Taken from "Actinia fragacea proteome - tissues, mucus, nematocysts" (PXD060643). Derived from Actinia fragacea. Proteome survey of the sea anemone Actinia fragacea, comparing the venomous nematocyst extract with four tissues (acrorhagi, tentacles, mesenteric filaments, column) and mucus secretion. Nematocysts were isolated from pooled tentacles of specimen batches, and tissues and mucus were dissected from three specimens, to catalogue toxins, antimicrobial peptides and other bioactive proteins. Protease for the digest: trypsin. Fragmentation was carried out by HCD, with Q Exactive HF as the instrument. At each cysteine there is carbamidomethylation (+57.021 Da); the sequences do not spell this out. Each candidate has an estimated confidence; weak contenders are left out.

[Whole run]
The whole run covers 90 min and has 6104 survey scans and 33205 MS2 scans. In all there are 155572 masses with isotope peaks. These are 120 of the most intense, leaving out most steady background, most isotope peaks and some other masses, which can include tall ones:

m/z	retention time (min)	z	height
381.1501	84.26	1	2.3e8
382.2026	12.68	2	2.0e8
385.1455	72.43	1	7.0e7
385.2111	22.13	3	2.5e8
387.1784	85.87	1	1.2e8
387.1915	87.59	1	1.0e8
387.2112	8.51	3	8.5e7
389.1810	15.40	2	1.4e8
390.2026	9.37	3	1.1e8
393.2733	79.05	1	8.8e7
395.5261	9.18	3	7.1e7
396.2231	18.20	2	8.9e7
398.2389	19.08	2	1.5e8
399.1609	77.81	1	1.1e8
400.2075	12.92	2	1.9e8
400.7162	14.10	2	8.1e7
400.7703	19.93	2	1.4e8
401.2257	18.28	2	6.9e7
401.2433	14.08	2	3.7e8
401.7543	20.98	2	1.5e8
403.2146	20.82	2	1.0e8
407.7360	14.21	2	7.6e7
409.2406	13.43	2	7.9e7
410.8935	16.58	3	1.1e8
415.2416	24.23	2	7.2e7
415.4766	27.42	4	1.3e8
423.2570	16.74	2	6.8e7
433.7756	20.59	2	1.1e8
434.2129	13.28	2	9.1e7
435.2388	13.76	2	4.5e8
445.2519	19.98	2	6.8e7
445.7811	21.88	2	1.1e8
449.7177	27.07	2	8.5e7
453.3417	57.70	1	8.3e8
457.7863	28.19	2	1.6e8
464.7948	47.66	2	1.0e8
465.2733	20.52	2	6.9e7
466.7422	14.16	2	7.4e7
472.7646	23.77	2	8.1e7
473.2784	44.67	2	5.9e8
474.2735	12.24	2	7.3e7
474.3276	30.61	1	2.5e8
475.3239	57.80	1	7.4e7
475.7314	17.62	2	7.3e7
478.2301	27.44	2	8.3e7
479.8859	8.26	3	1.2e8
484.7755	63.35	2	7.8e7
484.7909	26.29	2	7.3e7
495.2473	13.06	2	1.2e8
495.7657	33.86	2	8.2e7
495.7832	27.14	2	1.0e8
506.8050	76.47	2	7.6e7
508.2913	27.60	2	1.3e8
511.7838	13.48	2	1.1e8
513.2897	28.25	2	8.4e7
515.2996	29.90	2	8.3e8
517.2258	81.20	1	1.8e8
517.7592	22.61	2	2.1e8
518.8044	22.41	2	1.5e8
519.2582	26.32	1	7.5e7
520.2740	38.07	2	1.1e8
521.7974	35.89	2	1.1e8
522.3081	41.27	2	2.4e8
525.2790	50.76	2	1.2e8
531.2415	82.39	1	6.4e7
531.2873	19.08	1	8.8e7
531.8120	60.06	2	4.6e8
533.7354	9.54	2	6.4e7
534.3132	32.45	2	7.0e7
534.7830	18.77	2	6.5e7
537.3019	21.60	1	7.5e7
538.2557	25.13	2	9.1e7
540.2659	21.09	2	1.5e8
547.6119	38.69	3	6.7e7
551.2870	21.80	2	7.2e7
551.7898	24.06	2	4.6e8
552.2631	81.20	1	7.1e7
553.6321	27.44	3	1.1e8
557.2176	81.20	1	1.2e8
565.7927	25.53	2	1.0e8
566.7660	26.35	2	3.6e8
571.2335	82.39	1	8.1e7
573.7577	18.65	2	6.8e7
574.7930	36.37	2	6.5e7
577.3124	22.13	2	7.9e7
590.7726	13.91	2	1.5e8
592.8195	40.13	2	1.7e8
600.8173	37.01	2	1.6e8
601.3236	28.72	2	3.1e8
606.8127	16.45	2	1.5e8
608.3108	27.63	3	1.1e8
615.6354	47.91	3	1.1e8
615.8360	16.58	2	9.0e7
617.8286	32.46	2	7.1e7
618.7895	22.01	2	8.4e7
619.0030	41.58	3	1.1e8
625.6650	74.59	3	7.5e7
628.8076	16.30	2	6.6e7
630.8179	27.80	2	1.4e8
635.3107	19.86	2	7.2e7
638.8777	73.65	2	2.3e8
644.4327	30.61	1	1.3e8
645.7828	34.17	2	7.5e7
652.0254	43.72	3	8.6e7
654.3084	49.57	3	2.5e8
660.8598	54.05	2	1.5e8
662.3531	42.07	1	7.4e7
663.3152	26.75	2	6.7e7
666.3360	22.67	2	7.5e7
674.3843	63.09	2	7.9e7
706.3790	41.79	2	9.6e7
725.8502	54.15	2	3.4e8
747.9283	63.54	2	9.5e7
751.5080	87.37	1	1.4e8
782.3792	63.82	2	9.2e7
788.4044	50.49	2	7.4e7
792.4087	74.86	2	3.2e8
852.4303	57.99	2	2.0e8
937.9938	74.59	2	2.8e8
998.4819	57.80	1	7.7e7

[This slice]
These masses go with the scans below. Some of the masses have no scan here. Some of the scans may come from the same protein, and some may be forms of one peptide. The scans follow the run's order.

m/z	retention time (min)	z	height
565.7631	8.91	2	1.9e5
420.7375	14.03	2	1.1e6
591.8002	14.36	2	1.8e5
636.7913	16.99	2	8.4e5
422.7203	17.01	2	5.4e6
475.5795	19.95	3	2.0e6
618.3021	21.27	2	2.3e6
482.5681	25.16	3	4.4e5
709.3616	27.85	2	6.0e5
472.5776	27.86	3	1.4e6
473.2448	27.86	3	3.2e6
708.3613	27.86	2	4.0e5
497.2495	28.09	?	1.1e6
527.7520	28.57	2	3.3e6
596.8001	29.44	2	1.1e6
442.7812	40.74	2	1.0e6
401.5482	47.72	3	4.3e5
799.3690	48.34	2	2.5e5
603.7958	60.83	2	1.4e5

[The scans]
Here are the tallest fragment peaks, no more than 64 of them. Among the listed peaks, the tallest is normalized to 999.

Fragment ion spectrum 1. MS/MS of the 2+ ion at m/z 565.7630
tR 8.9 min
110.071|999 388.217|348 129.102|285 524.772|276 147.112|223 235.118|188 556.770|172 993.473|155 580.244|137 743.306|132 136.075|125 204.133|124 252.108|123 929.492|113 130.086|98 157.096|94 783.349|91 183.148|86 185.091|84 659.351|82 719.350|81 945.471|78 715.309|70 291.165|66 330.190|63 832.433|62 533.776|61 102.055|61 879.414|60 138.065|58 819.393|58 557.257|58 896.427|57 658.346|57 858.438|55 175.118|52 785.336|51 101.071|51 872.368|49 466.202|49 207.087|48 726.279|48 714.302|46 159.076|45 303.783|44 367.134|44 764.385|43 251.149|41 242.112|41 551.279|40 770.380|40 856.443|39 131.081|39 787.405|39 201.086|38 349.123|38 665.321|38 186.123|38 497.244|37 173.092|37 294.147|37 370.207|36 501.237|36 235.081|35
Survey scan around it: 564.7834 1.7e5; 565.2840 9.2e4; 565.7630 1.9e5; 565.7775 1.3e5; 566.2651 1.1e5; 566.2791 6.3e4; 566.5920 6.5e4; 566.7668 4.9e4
Rank 1: HNDVNYPSGK - 0.99
Ions assigned: 147.112 = y1, 204.133 = y2, 291.165 = y3, 388.217 = y4, 551.279 = y5, 665.321 = y6, 764.385 = y7, 879.414 = y8, 252.108 = b2, 367.134 = b3, 466.202 = b4, 580.244 = b5, 743.306 = b6, 129.102 = y1-18, 130.086 = y1-17, 186.123 = y2-18, 370.207 = y4-18, 235.081 = b2-17, 349.123 = b3-18, 726.279 = b6-17, 715.309 = a6, 157.096 = int PS-28, 185.091 = int PS, 242.112 = int PSG, 110.071 = imm(H), 136.075 = imm(Y)

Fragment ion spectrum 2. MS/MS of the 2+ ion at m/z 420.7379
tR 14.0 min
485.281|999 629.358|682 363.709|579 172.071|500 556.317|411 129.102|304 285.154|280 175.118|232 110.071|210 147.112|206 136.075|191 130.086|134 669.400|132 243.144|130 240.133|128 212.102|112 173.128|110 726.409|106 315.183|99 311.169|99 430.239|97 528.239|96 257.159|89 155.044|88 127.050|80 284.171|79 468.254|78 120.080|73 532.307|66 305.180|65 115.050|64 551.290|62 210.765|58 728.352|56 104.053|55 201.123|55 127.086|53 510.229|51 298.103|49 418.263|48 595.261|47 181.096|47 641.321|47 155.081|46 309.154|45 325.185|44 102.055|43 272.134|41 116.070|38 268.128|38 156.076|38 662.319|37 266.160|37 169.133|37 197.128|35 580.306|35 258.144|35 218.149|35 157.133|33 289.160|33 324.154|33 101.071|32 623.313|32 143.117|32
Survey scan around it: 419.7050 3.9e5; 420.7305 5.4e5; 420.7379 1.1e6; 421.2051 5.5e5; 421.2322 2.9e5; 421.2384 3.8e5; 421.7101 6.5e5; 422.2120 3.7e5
Rank 1: GNLAPVNR - 0.99
Ions assigned: 175.118 = y1, 289.160 = y2, 485.281 = y4, 243.144 = y4^2, 556.317 = y5, 669.400 = y6, 172.071 = b2, 285.154 = b3, 272.134 = y2-17, 468.254 = y4-17, 155.044 = b2-17, 268.128 = b3-17, 257.159 = a3, 311.169 = int PVN

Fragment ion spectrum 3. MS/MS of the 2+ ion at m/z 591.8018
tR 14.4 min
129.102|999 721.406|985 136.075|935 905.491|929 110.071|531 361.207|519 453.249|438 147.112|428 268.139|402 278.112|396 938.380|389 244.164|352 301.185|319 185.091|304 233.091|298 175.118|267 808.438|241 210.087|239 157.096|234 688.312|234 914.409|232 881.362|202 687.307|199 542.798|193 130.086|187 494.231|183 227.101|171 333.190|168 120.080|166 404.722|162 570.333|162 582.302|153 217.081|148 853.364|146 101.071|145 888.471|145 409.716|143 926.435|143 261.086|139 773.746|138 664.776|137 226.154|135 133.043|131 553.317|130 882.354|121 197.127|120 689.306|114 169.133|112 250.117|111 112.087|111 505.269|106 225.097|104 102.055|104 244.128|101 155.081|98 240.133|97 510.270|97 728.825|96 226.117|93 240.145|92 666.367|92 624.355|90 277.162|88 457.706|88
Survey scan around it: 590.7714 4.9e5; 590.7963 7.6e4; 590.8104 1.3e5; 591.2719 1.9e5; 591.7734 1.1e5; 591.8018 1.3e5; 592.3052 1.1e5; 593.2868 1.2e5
Rank 1: YNPSPAHLQR - 0.99
Ions assigned: 175.118 = y1, 553.317 = y4, 624.355 = y5, 721.406 = y6, 361.207 = y6^2, 808.438 = y7, 404.722 = y7^2, 905.491 = y8, 453.249 = y8^2, 510.270 = y9^2, 278.112 = b2, 888.471 = y8-17, 261.086 = b2-17, 250.117 = a2, 101.071 = imm(Q), 110.071 = imm(H), 112.087 = imm(R-17), 136.075 = imm(Y)

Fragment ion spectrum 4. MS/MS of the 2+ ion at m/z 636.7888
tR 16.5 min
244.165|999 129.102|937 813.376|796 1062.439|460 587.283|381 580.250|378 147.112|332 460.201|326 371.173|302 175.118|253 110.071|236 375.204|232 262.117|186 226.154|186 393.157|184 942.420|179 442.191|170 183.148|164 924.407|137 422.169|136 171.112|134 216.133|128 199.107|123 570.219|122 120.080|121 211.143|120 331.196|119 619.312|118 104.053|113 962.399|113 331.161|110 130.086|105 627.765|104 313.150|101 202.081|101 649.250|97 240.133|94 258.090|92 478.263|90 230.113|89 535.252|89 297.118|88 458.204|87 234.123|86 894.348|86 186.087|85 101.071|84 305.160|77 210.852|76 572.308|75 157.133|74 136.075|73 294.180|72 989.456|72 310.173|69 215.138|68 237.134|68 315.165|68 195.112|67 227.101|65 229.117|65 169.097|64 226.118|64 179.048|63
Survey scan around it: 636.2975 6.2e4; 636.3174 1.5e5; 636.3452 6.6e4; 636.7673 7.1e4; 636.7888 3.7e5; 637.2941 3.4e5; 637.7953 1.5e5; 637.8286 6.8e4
Rank 1: DSKEPEPDMPK - 0.99
Ions assigned: 147.112 = y1, 244.165 = y2, 375.204 = y3, 587.283 = y5, 813.376 = y7, 942.420 = y8, 331.161 = b3, 460.201 = b4, 129.102 = y1-18, 130.086 = y1-17, 226.154 = y2-18, 924.407 = y8-18, 313.150 = b3-18, 442.191 = b4-18, 570.219 = int PEPDM, 104.053 = imm(M)

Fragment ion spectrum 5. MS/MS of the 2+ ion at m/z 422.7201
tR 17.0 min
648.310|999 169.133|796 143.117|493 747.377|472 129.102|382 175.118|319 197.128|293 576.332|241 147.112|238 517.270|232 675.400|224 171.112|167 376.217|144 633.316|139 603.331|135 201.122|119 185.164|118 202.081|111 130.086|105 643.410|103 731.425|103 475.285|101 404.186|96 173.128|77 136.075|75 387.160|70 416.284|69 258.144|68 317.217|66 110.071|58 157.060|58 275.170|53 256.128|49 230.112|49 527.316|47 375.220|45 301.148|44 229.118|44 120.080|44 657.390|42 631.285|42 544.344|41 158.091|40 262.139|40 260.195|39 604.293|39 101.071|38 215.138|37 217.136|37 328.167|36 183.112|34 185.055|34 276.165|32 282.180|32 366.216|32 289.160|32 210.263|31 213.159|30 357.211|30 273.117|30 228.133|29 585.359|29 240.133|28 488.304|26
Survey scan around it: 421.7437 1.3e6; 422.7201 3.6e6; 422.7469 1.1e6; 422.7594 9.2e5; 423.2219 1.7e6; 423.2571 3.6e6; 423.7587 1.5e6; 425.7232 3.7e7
Rank 1: PVMINDR - 0.98
Ions assigned: 175.118 = y1, 404.186 = y3, 517.270 = y4, 648.310 = y5, 747.377 = y6, 197.128 = b2, 328.167 = b3, 158.091 = y1-17, 273.117 = y2-17, 387.160 = y3-17, 631.285 = y5-17, 169.133 = a2, 228.133 = int IN

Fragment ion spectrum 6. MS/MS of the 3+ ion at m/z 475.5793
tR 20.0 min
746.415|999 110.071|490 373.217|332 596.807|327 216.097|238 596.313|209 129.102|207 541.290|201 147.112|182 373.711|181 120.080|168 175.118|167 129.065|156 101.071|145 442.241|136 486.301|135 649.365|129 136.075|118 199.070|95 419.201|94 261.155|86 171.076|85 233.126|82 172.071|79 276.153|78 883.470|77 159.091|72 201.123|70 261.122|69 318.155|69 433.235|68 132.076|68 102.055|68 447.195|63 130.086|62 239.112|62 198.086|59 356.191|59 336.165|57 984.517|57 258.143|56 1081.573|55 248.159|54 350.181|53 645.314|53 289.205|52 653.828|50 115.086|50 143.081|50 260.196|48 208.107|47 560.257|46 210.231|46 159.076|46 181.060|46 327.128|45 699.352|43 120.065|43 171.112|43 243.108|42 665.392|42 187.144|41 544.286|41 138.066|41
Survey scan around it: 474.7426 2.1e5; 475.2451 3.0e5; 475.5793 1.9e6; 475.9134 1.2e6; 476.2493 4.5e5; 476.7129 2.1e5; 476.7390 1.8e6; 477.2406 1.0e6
Rank 1: TNQPTHPYLPTR - 0.99
Ions assigned: 175.118 = y1, 373.217 = y3, 486.301 = y4, 649.365 = y5, 746.415 = y6, 373.711 = y6^2, 883.470 = y7, 442.241 = y7^2, 984.517 = y8, 1081.573 = y9, 541.290 = y9^2, 216.097 = b2, 356.191 = y3-17, 433.235 = y7-18^2, 596.313 = y10-18^2, 596.807 = y10-17^2, 653.828 = y11-17^2, 198.086 = b2-18, 199.070 = b2-17, 327.128 = b3-17, 233.126 = int PY-28, 239.112 = int TH, 243.108 = int NQ, 261.122 = int PY, 318.155 = int PTH-18, 336.165 = int PTH, 101.071 = imm(Q), 110.071 = imm(H), 136.075 = imm(Y)

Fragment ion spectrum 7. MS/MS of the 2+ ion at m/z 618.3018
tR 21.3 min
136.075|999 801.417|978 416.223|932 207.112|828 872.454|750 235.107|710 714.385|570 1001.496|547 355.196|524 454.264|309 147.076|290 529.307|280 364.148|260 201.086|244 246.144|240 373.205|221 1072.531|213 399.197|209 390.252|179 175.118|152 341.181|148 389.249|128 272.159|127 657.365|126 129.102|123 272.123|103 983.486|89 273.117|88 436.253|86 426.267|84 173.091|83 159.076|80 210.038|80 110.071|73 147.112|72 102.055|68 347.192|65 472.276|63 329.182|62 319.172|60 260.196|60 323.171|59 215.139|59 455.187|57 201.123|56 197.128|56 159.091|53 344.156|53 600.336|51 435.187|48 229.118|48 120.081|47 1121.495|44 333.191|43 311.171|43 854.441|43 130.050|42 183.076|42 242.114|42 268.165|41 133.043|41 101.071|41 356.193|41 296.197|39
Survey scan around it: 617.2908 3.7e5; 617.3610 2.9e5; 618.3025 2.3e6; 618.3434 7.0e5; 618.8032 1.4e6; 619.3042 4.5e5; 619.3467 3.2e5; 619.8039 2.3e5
Rank 1: YAEASGQIPGSR - 0.99
Ions assigned: 175.118 = y1, 319.172 = y3, 416.223 = y4, 529.307 = y5, 657.365 = y6, 714.385 = y7, 801.417 = y8, 872.454 = y9, 1001.496 = y10, 1072.531 = y11, 235.107 = b2, 364.148 = b3, 435.187 = b4, 399.197 = y4-17, 854.441 = y9-18, 983.486 = y10-18, 207.112 = a2, 159.076 = int AS, 173.091 = int AE-28, 183.076 = int AE-18, 201.086 = int AE, 242.114 = int PGS, 268.165 = int IPG, 272.123 = int AEA, 273.117 = int SGQ, 344.156 = int ASGQ, 355.196 = int IPGS, 101.071 = imm(Q), 102.055 = imm(E), 136.075 = imm(Y)

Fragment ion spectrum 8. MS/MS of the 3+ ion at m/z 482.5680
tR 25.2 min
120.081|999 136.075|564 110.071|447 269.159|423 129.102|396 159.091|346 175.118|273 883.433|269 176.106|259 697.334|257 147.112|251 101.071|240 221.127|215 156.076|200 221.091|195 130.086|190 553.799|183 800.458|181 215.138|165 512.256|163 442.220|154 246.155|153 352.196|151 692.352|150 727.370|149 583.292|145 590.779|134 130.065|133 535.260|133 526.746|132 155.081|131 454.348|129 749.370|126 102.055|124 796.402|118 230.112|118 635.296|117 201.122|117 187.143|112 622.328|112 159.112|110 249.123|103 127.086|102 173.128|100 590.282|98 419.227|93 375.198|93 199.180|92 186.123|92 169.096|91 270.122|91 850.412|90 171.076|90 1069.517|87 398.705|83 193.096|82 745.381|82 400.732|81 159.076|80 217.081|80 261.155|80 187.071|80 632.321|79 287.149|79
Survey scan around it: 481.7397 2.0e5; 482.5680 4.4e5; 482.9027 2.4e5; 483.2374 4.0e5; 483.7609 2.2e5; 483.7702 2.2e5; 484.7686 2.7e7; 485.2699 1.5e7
Rank 1: FTQWSVNAHEAR - 0.99
Ions assigned: 175.118 = y1, 246.155 = y2, 375.198 = y3, 512.256 = y4, 583.292 = y5, 697.334 = y6, 796.402 = y7, 398.705 = y7^2, 883.433 = y8, 442.220 = y8^2, 1069.517 = y9, 535.260 = y9^2, 249.123 = b2, 526.746 = y9-17^2, 590.282 = y10-18^2, 590.779 = y10-17^2, 221.127 = a2, 230.112 = int TQ, 101.071 = imm(Q), 102.055 = imm(E), 110.071 = imm(H), 120.081 = imm(F), 159.091 = imm(W)

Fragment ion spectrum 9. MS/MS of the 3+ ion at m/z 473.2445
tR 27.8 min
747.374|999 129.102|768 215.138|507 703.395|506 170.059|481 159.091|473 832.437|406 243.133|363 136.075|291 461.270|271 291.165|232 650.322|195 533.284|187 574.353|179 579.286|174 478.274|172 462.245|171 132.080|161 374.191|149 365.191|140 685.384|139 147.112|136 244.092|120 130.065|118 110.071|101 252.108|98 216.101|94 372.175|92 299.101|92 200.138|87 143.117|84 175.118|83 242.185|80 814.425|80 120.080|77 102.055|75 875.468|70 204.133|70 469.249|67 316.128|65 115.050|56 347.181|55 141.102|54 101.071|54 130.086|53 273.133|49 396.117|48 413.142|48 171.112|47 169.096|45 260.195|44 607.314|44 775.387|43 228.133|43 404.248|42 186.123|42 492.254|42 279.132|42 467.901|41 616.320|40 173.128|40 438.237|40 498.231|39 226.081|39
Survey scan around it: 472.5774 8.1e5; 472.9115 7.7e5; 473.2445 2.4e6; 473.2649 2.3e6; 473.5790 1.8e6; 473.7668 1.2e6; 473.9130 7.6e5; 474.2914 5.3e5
Rank 1: HNLIYGGQAGMVR selected as M+2 - 0.85
Ions assigned: 175.118 = y1, 462.245 = y4, 533.284 = y5, 775.387 = y8, 252.108 = b2, 365.191 = b3, 478.274 = b4, 347.181 = b3-18, 101.071 = imm(Q), 110.071 = imm(H), 136.075 = imm(Y)

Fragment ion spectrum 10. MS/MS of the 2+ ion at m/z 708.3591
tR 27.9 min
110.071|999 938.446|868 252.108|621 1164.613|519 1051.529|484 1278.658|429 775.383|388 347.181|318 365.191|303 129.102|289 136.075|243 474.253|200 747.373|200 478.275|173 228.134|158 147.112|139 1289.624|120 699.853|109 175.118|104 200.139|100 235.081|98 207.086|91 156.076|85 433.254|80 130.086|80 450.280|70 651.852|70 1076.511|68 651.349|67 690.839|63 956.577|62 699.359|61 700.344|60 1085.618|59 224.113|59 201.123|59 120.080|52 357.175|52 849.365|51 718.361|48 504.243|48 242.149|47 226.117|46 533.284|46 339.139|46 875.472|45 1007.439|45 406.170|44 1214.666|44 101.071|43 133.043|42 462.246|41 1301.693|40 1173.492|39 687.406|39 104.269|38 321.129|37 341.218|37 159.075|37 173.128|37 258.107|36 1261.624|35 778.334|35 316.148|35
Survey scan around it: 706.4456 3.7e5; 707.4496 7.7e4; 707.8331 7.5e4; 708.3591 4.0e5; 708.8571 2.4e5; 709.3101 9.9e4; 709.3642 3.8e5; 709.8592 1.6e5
Rank 1: HNLIYGGQAGMVR - 0.99
Ions assigned: 175.118 = y1, 462.246 = y4, 533.284 = y5, 718.361 = y7, 775.383 = y8, 938.446 = y9, 1051.529 = y10, 1164.613 = y11, 1278.658 = y12, 252.108 = b2, 365.191 = b3, 478.275 = b4, 1261.624 = y12-17, 235.081 = b2-17, 347.181 = b3-18, 224.113 = a2, 450.280 = a4, 699.359 = prec-18^2, 699.853 = prec-17^2, 200.139 = int NL-28, 228.134 = int NL, 341.218 = int NLI, 406.170 = int YGGQ, 101.071 = imm(Q), 110.071 = imm(H), 136.075 = imm(Y)

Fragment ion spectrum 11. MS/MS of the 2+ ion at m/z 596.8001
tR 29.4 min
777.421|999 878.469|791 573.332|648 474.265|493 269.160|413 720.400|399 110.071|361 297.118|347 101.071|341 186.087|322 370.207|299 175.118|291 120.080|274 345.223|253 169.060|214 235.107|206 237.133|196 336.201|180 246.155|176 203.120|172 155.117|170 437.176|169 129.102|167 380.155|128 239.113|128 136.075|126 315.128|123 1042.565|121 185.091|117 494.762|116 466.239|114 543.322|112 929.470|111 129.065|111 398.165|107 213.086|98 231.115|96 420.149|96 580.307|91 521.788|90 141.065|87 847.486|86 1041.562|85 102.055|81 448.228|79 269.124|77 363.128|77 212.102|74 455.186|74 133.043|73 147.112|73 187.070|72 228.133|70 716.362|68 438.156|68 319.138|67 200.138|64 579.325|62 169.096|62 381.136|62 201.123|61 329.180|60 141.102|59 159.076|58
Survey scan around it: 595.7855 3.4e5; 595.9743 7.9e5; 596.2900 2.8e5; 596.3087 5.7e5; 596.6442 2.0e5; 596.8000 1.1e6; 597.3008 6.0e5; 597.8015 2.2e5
Rank 1: EGQTGFVEVAR - 0.99
Ions assigned: 175.118 = y1, 246.155 = y2, 345.223 = y3, 474.265 = y4, 573.332 = y5, 720.400 = y6, 777.421 = y7, 878.469 = y8, 187.070 = b2, 315.128 = b3, 494.762 = y9-18^2, 169.060 = b2-18, 297.118 = b3-18, 398.165 = b4-18, 455.186 = b5-18, 102.055 = a1, 159.076 = a2, 186.087 = int GQ, 101.071 = imm(Q), 120.080 = imm(F)

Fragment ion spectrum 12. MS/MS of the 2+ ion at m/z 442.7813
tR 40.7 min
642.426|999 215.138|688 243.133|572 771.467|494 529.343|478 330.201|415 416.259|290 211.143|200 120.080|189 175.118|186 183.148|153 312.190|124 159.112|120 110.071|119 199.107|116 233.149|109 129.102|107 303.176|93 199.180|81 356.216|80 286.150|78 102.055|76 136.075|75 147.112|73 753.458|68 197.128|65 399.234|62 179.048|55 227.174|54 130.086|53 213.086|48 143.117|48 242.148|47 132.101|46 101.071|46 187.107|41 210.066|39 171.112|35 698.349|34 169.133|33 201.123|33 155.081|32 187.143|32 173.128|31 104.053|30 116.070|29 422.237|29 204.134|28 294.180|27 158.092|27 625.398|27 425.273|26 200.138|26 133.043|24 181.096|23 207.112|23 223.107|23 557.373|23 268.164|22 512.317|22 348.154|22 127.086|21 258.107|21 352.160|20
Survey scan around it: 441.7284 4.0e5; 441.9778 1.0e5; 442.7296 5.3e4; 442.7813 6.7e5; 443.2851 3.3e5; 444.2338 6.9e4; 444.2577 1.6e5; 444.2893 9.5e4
Rank 1: IEILLQR - 0.99
Ions assigned: 175.118 = y1, 303.176 = y2, 416.259 = y3, 529.343 = y4, 642.426 = y5, 771.467 = y6, 243.133 = b2, 356.216 = b3, 158.092 = y1-17, 286.150 = y2-17, 399.234 = y3-17, 512.317 = y4-17, 625.398 = y5-17, 753.458 = y6-18, 215.138 = a2, 199.180 = int IL-28, 227.174 = int IL, 242.148 = int LQ, 101.071 = imm(Q), 102.055 = imm(E)

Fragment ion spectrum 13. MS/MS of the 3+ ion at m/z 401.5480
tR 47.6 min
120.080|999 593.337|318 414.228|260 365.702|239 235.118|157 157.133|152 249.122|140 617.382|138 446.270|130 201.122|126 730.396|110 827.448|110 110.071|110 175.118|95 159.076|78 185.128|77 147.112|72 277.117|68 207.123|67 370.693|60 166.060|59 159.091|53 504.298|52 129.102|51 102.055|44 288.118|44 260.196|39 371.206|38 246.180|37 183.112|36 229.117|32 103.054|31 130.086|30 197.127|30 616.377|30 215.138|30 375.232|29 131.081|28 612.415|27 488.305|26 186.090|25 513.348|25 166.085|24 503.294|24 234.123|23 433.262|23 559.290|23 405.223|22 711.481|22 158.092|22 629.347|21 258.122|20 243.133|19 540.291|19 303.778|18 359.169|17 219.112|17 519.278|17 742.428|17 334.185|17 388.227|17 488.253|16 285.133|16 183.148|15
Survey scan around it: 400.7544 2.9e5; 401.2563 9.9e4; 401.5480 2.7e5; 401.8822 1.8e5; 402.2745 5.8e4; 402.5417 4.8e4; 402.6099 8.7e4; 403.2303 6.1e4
Rank 1: FEVPHFASLR - 0.99
Ions assigned: 175.118 = y1, 375.232 = y3, 446.270 = y4, 593.337 = y5, 730.396 = y6, 365.702 = y6^2, 827.448 = y7, 414.228 = y7^2, 277.117 = b2, 158.092 = y1-17, 405.223 = y7-18^2, 519.278 = y9-18^2, 249.122 = a2, 131.081 = int AS-28, 159.076 = int AS, 183.112 = int SL-18, 197.127 = int VP, 201.122 = int SL, 207.123 = int PH-28, 219.112 = int FA, 229.117 = int EV, 235.118 = int PH, 285.133 = int HF, 334.185 = int VPH, 102.055 = imm(E), 110.071 = imm(H), 120.080 = imm(F)

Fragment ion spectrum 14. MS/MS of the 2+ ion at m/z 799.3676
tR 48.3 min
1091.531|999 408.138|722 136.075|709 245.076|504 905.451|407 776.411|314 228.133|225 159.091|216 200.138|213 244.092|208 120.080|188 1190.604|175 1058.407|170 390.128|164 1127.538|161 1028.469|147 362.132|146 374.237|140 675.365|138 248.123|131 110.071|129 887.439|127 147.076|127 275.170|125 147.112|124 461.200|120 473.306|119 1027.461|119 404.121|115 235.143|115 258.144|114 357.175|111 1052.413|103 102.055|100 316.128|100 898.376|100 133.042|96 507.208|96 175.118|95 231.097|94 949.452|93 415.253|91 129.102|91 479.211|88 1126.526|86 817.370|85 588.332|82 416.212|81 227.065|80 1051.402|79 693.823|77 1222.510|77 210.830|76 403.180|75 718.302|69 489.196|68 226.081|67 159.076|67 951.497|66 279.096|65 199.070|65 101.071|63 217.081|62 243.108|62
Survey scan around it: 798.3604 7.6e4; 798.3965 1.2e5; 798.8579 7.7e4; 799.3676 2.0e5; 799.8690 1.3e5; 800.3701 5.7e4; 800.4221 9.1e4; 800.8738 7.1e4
Rank 1: EDYVWETSDVVQK - 0.99
Ions assigned: 147.112 = y1, 275.170 = y2, 374.237 = y3, 473.306 = y4, 588.332 = y5, 675.365 = y6, 776.411 = y7, 905.451 = y8, 1091.531 = y9, 1190.604 = y10, 245.076 = b2, 408.138 = b3, 507.208 = b4, 129.102 = y1-18, 258.144 = y2-17, 887.439 = y8-18, 227.065 = b2-18, 390.128 = b3-18, 489.196 = b4-18, 102.055 = a1, 217.081 = a2, 479.211 = a4, 200.138 = int VQ-28, 228.133 = int VQ, 231.097 = int ET, 279.096 = int DY, 316.128 = int WE, 403.180 = int TSDV, 101.071 = imm(Q), 136.075 = imm(Y), 159.091 = imm(W)

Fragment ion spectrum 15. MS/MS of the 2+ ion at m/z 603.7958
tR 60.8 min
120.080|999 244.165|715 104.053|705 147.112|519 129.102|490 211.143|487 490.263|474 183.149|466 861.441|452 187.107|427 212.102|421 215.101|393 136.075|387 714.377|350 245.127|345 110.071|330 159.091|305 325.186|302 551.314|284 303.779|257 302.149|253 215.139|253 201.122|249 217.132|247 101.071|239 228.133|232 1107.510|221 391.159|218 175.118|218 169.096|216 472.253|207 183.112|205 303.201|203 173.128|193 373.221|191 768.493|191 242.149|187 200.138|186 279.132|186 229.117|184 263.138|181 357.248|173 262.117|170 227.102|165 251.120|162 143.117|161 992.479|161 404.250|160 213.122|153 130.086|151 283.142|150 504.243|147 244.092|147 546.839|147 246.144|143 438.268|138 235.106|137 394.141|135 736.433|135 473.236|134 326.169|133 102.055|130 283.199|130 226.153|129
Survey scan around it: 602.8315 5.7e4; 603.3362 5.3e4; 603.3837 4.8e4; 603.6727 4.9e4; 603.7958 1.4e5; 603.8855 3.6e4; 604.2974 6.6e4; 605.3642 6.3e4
Rank 1: VDMFYFTGVK - 0.99
Ions assigned: 147.112 = y1, 303.201 = y3, 404.250 = y4, 551.314 = y5, 714.377 = y6, 861.441 = y7, 992.479 = y8, 1107.510 = y9, 215.101 = b2, 129.102 = y1-18, 130.086 = y1-17, 187.107 = a2, 394.141 = int DMF, 104.053 = imm(M), 120.080 = imm(F), 136.075 = imm(Y)

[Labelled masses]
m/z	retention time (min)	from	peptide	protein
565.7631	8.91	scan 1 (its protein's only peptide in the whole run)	HNDVNYPSGK	von Willebrand factor-like (A0A6P8IFE2) (rests on one peptide)
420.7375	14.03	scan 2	GNLAPVNR	Ankyrin-3-like (A0A6P8H994)
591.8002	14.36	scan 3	YNPSPAHLQR	Uncharacterized protein LOC116305672 (A0A6P8IWP5)
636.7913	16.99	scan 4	DSKEPEPDMPK	Ankyrin-3-like (A0A6P8H994)
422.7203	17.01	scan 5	PVMINDR	Plasminogen-like (A0A6P8ING9)
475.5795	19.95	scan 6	TNQPTHPYLPTR	Uncharacterized protein LOC116305672 (A0A6P8IWP5)
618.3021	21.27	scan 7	YAEASGQIPGSR	Plasminogen-like (A0A6P8ING9)
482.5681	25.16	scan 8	FTQWSVNAHEAR	Uncharacterized protein LOC116305672 (A0A6P8IWP5)
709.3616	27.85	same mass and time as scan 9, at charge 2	HNLIYGGQAGMVR selected as M+2	Uncharacterized protein LOC116305672 (A0A6P8IWP5)
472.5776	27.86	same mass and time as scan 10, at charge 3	HNLIYGGQAGMVR	Uncharacterized protein LOC116305672 (A0A6P8IWP5)
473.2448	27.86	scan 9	HNLIYGGQAGMVR selected as M+2	Uncharacterized protein LOC116305672 (A0A6P8IWP5)
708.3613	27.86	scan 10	HNLIYGGQAGMVR	Uncharacterized protein LOC116305672 (A0A6P8IWP5)
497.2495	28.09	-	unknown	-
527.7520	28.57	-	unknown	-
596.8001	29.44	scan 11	EGQTGFVEVAR	Ankyrin-3-like (A0A6P8H994)
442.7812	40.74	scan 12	IEILLQR	Ankyrin-3-like (A0A6P8H994)
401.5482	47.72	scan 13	FEVPHFASLR	Ankyrin-3-like (A0A6P8H994)
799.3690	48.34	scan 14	EDYVWETSDVVQK	Uncharacterized protein LOC116305672 (A0A6P8IWP5)
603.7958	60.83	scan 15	VDMFYFTGVK	Uncharacterized protein LOC116305672 (A0A6P8IWP5)

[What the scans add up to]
- Scans 2, 4, 11, 12 and 13: 5 peptides of Ankyrin-3-like (LOC116290152, A0A6P8H994, Actinia tenebrosa). These scans cover residues 749-755, 1033-1042, 1309-1319, 1337-1344 and 1468-1478 of its 1627 residues.
- Scans 3, 6, 8, 9, 10, 14 and 15: 6 peptides of Uncharacterized protein LOC116305672 (LOC116305672, A0A6P8IWP5, Actinia tenebrosa). These scans cover residues 96-105, 212-224, 338-349, 477-486, 535-546 and 642-654 of its 765 residues.
- Scans 5 and 7: 2 peptides of Plasminogen-like (LOC116303098, A0A6P8ING9, Actinia tenebrosa). These scans cover residues 101-112 and 351-357 of its 497 residues.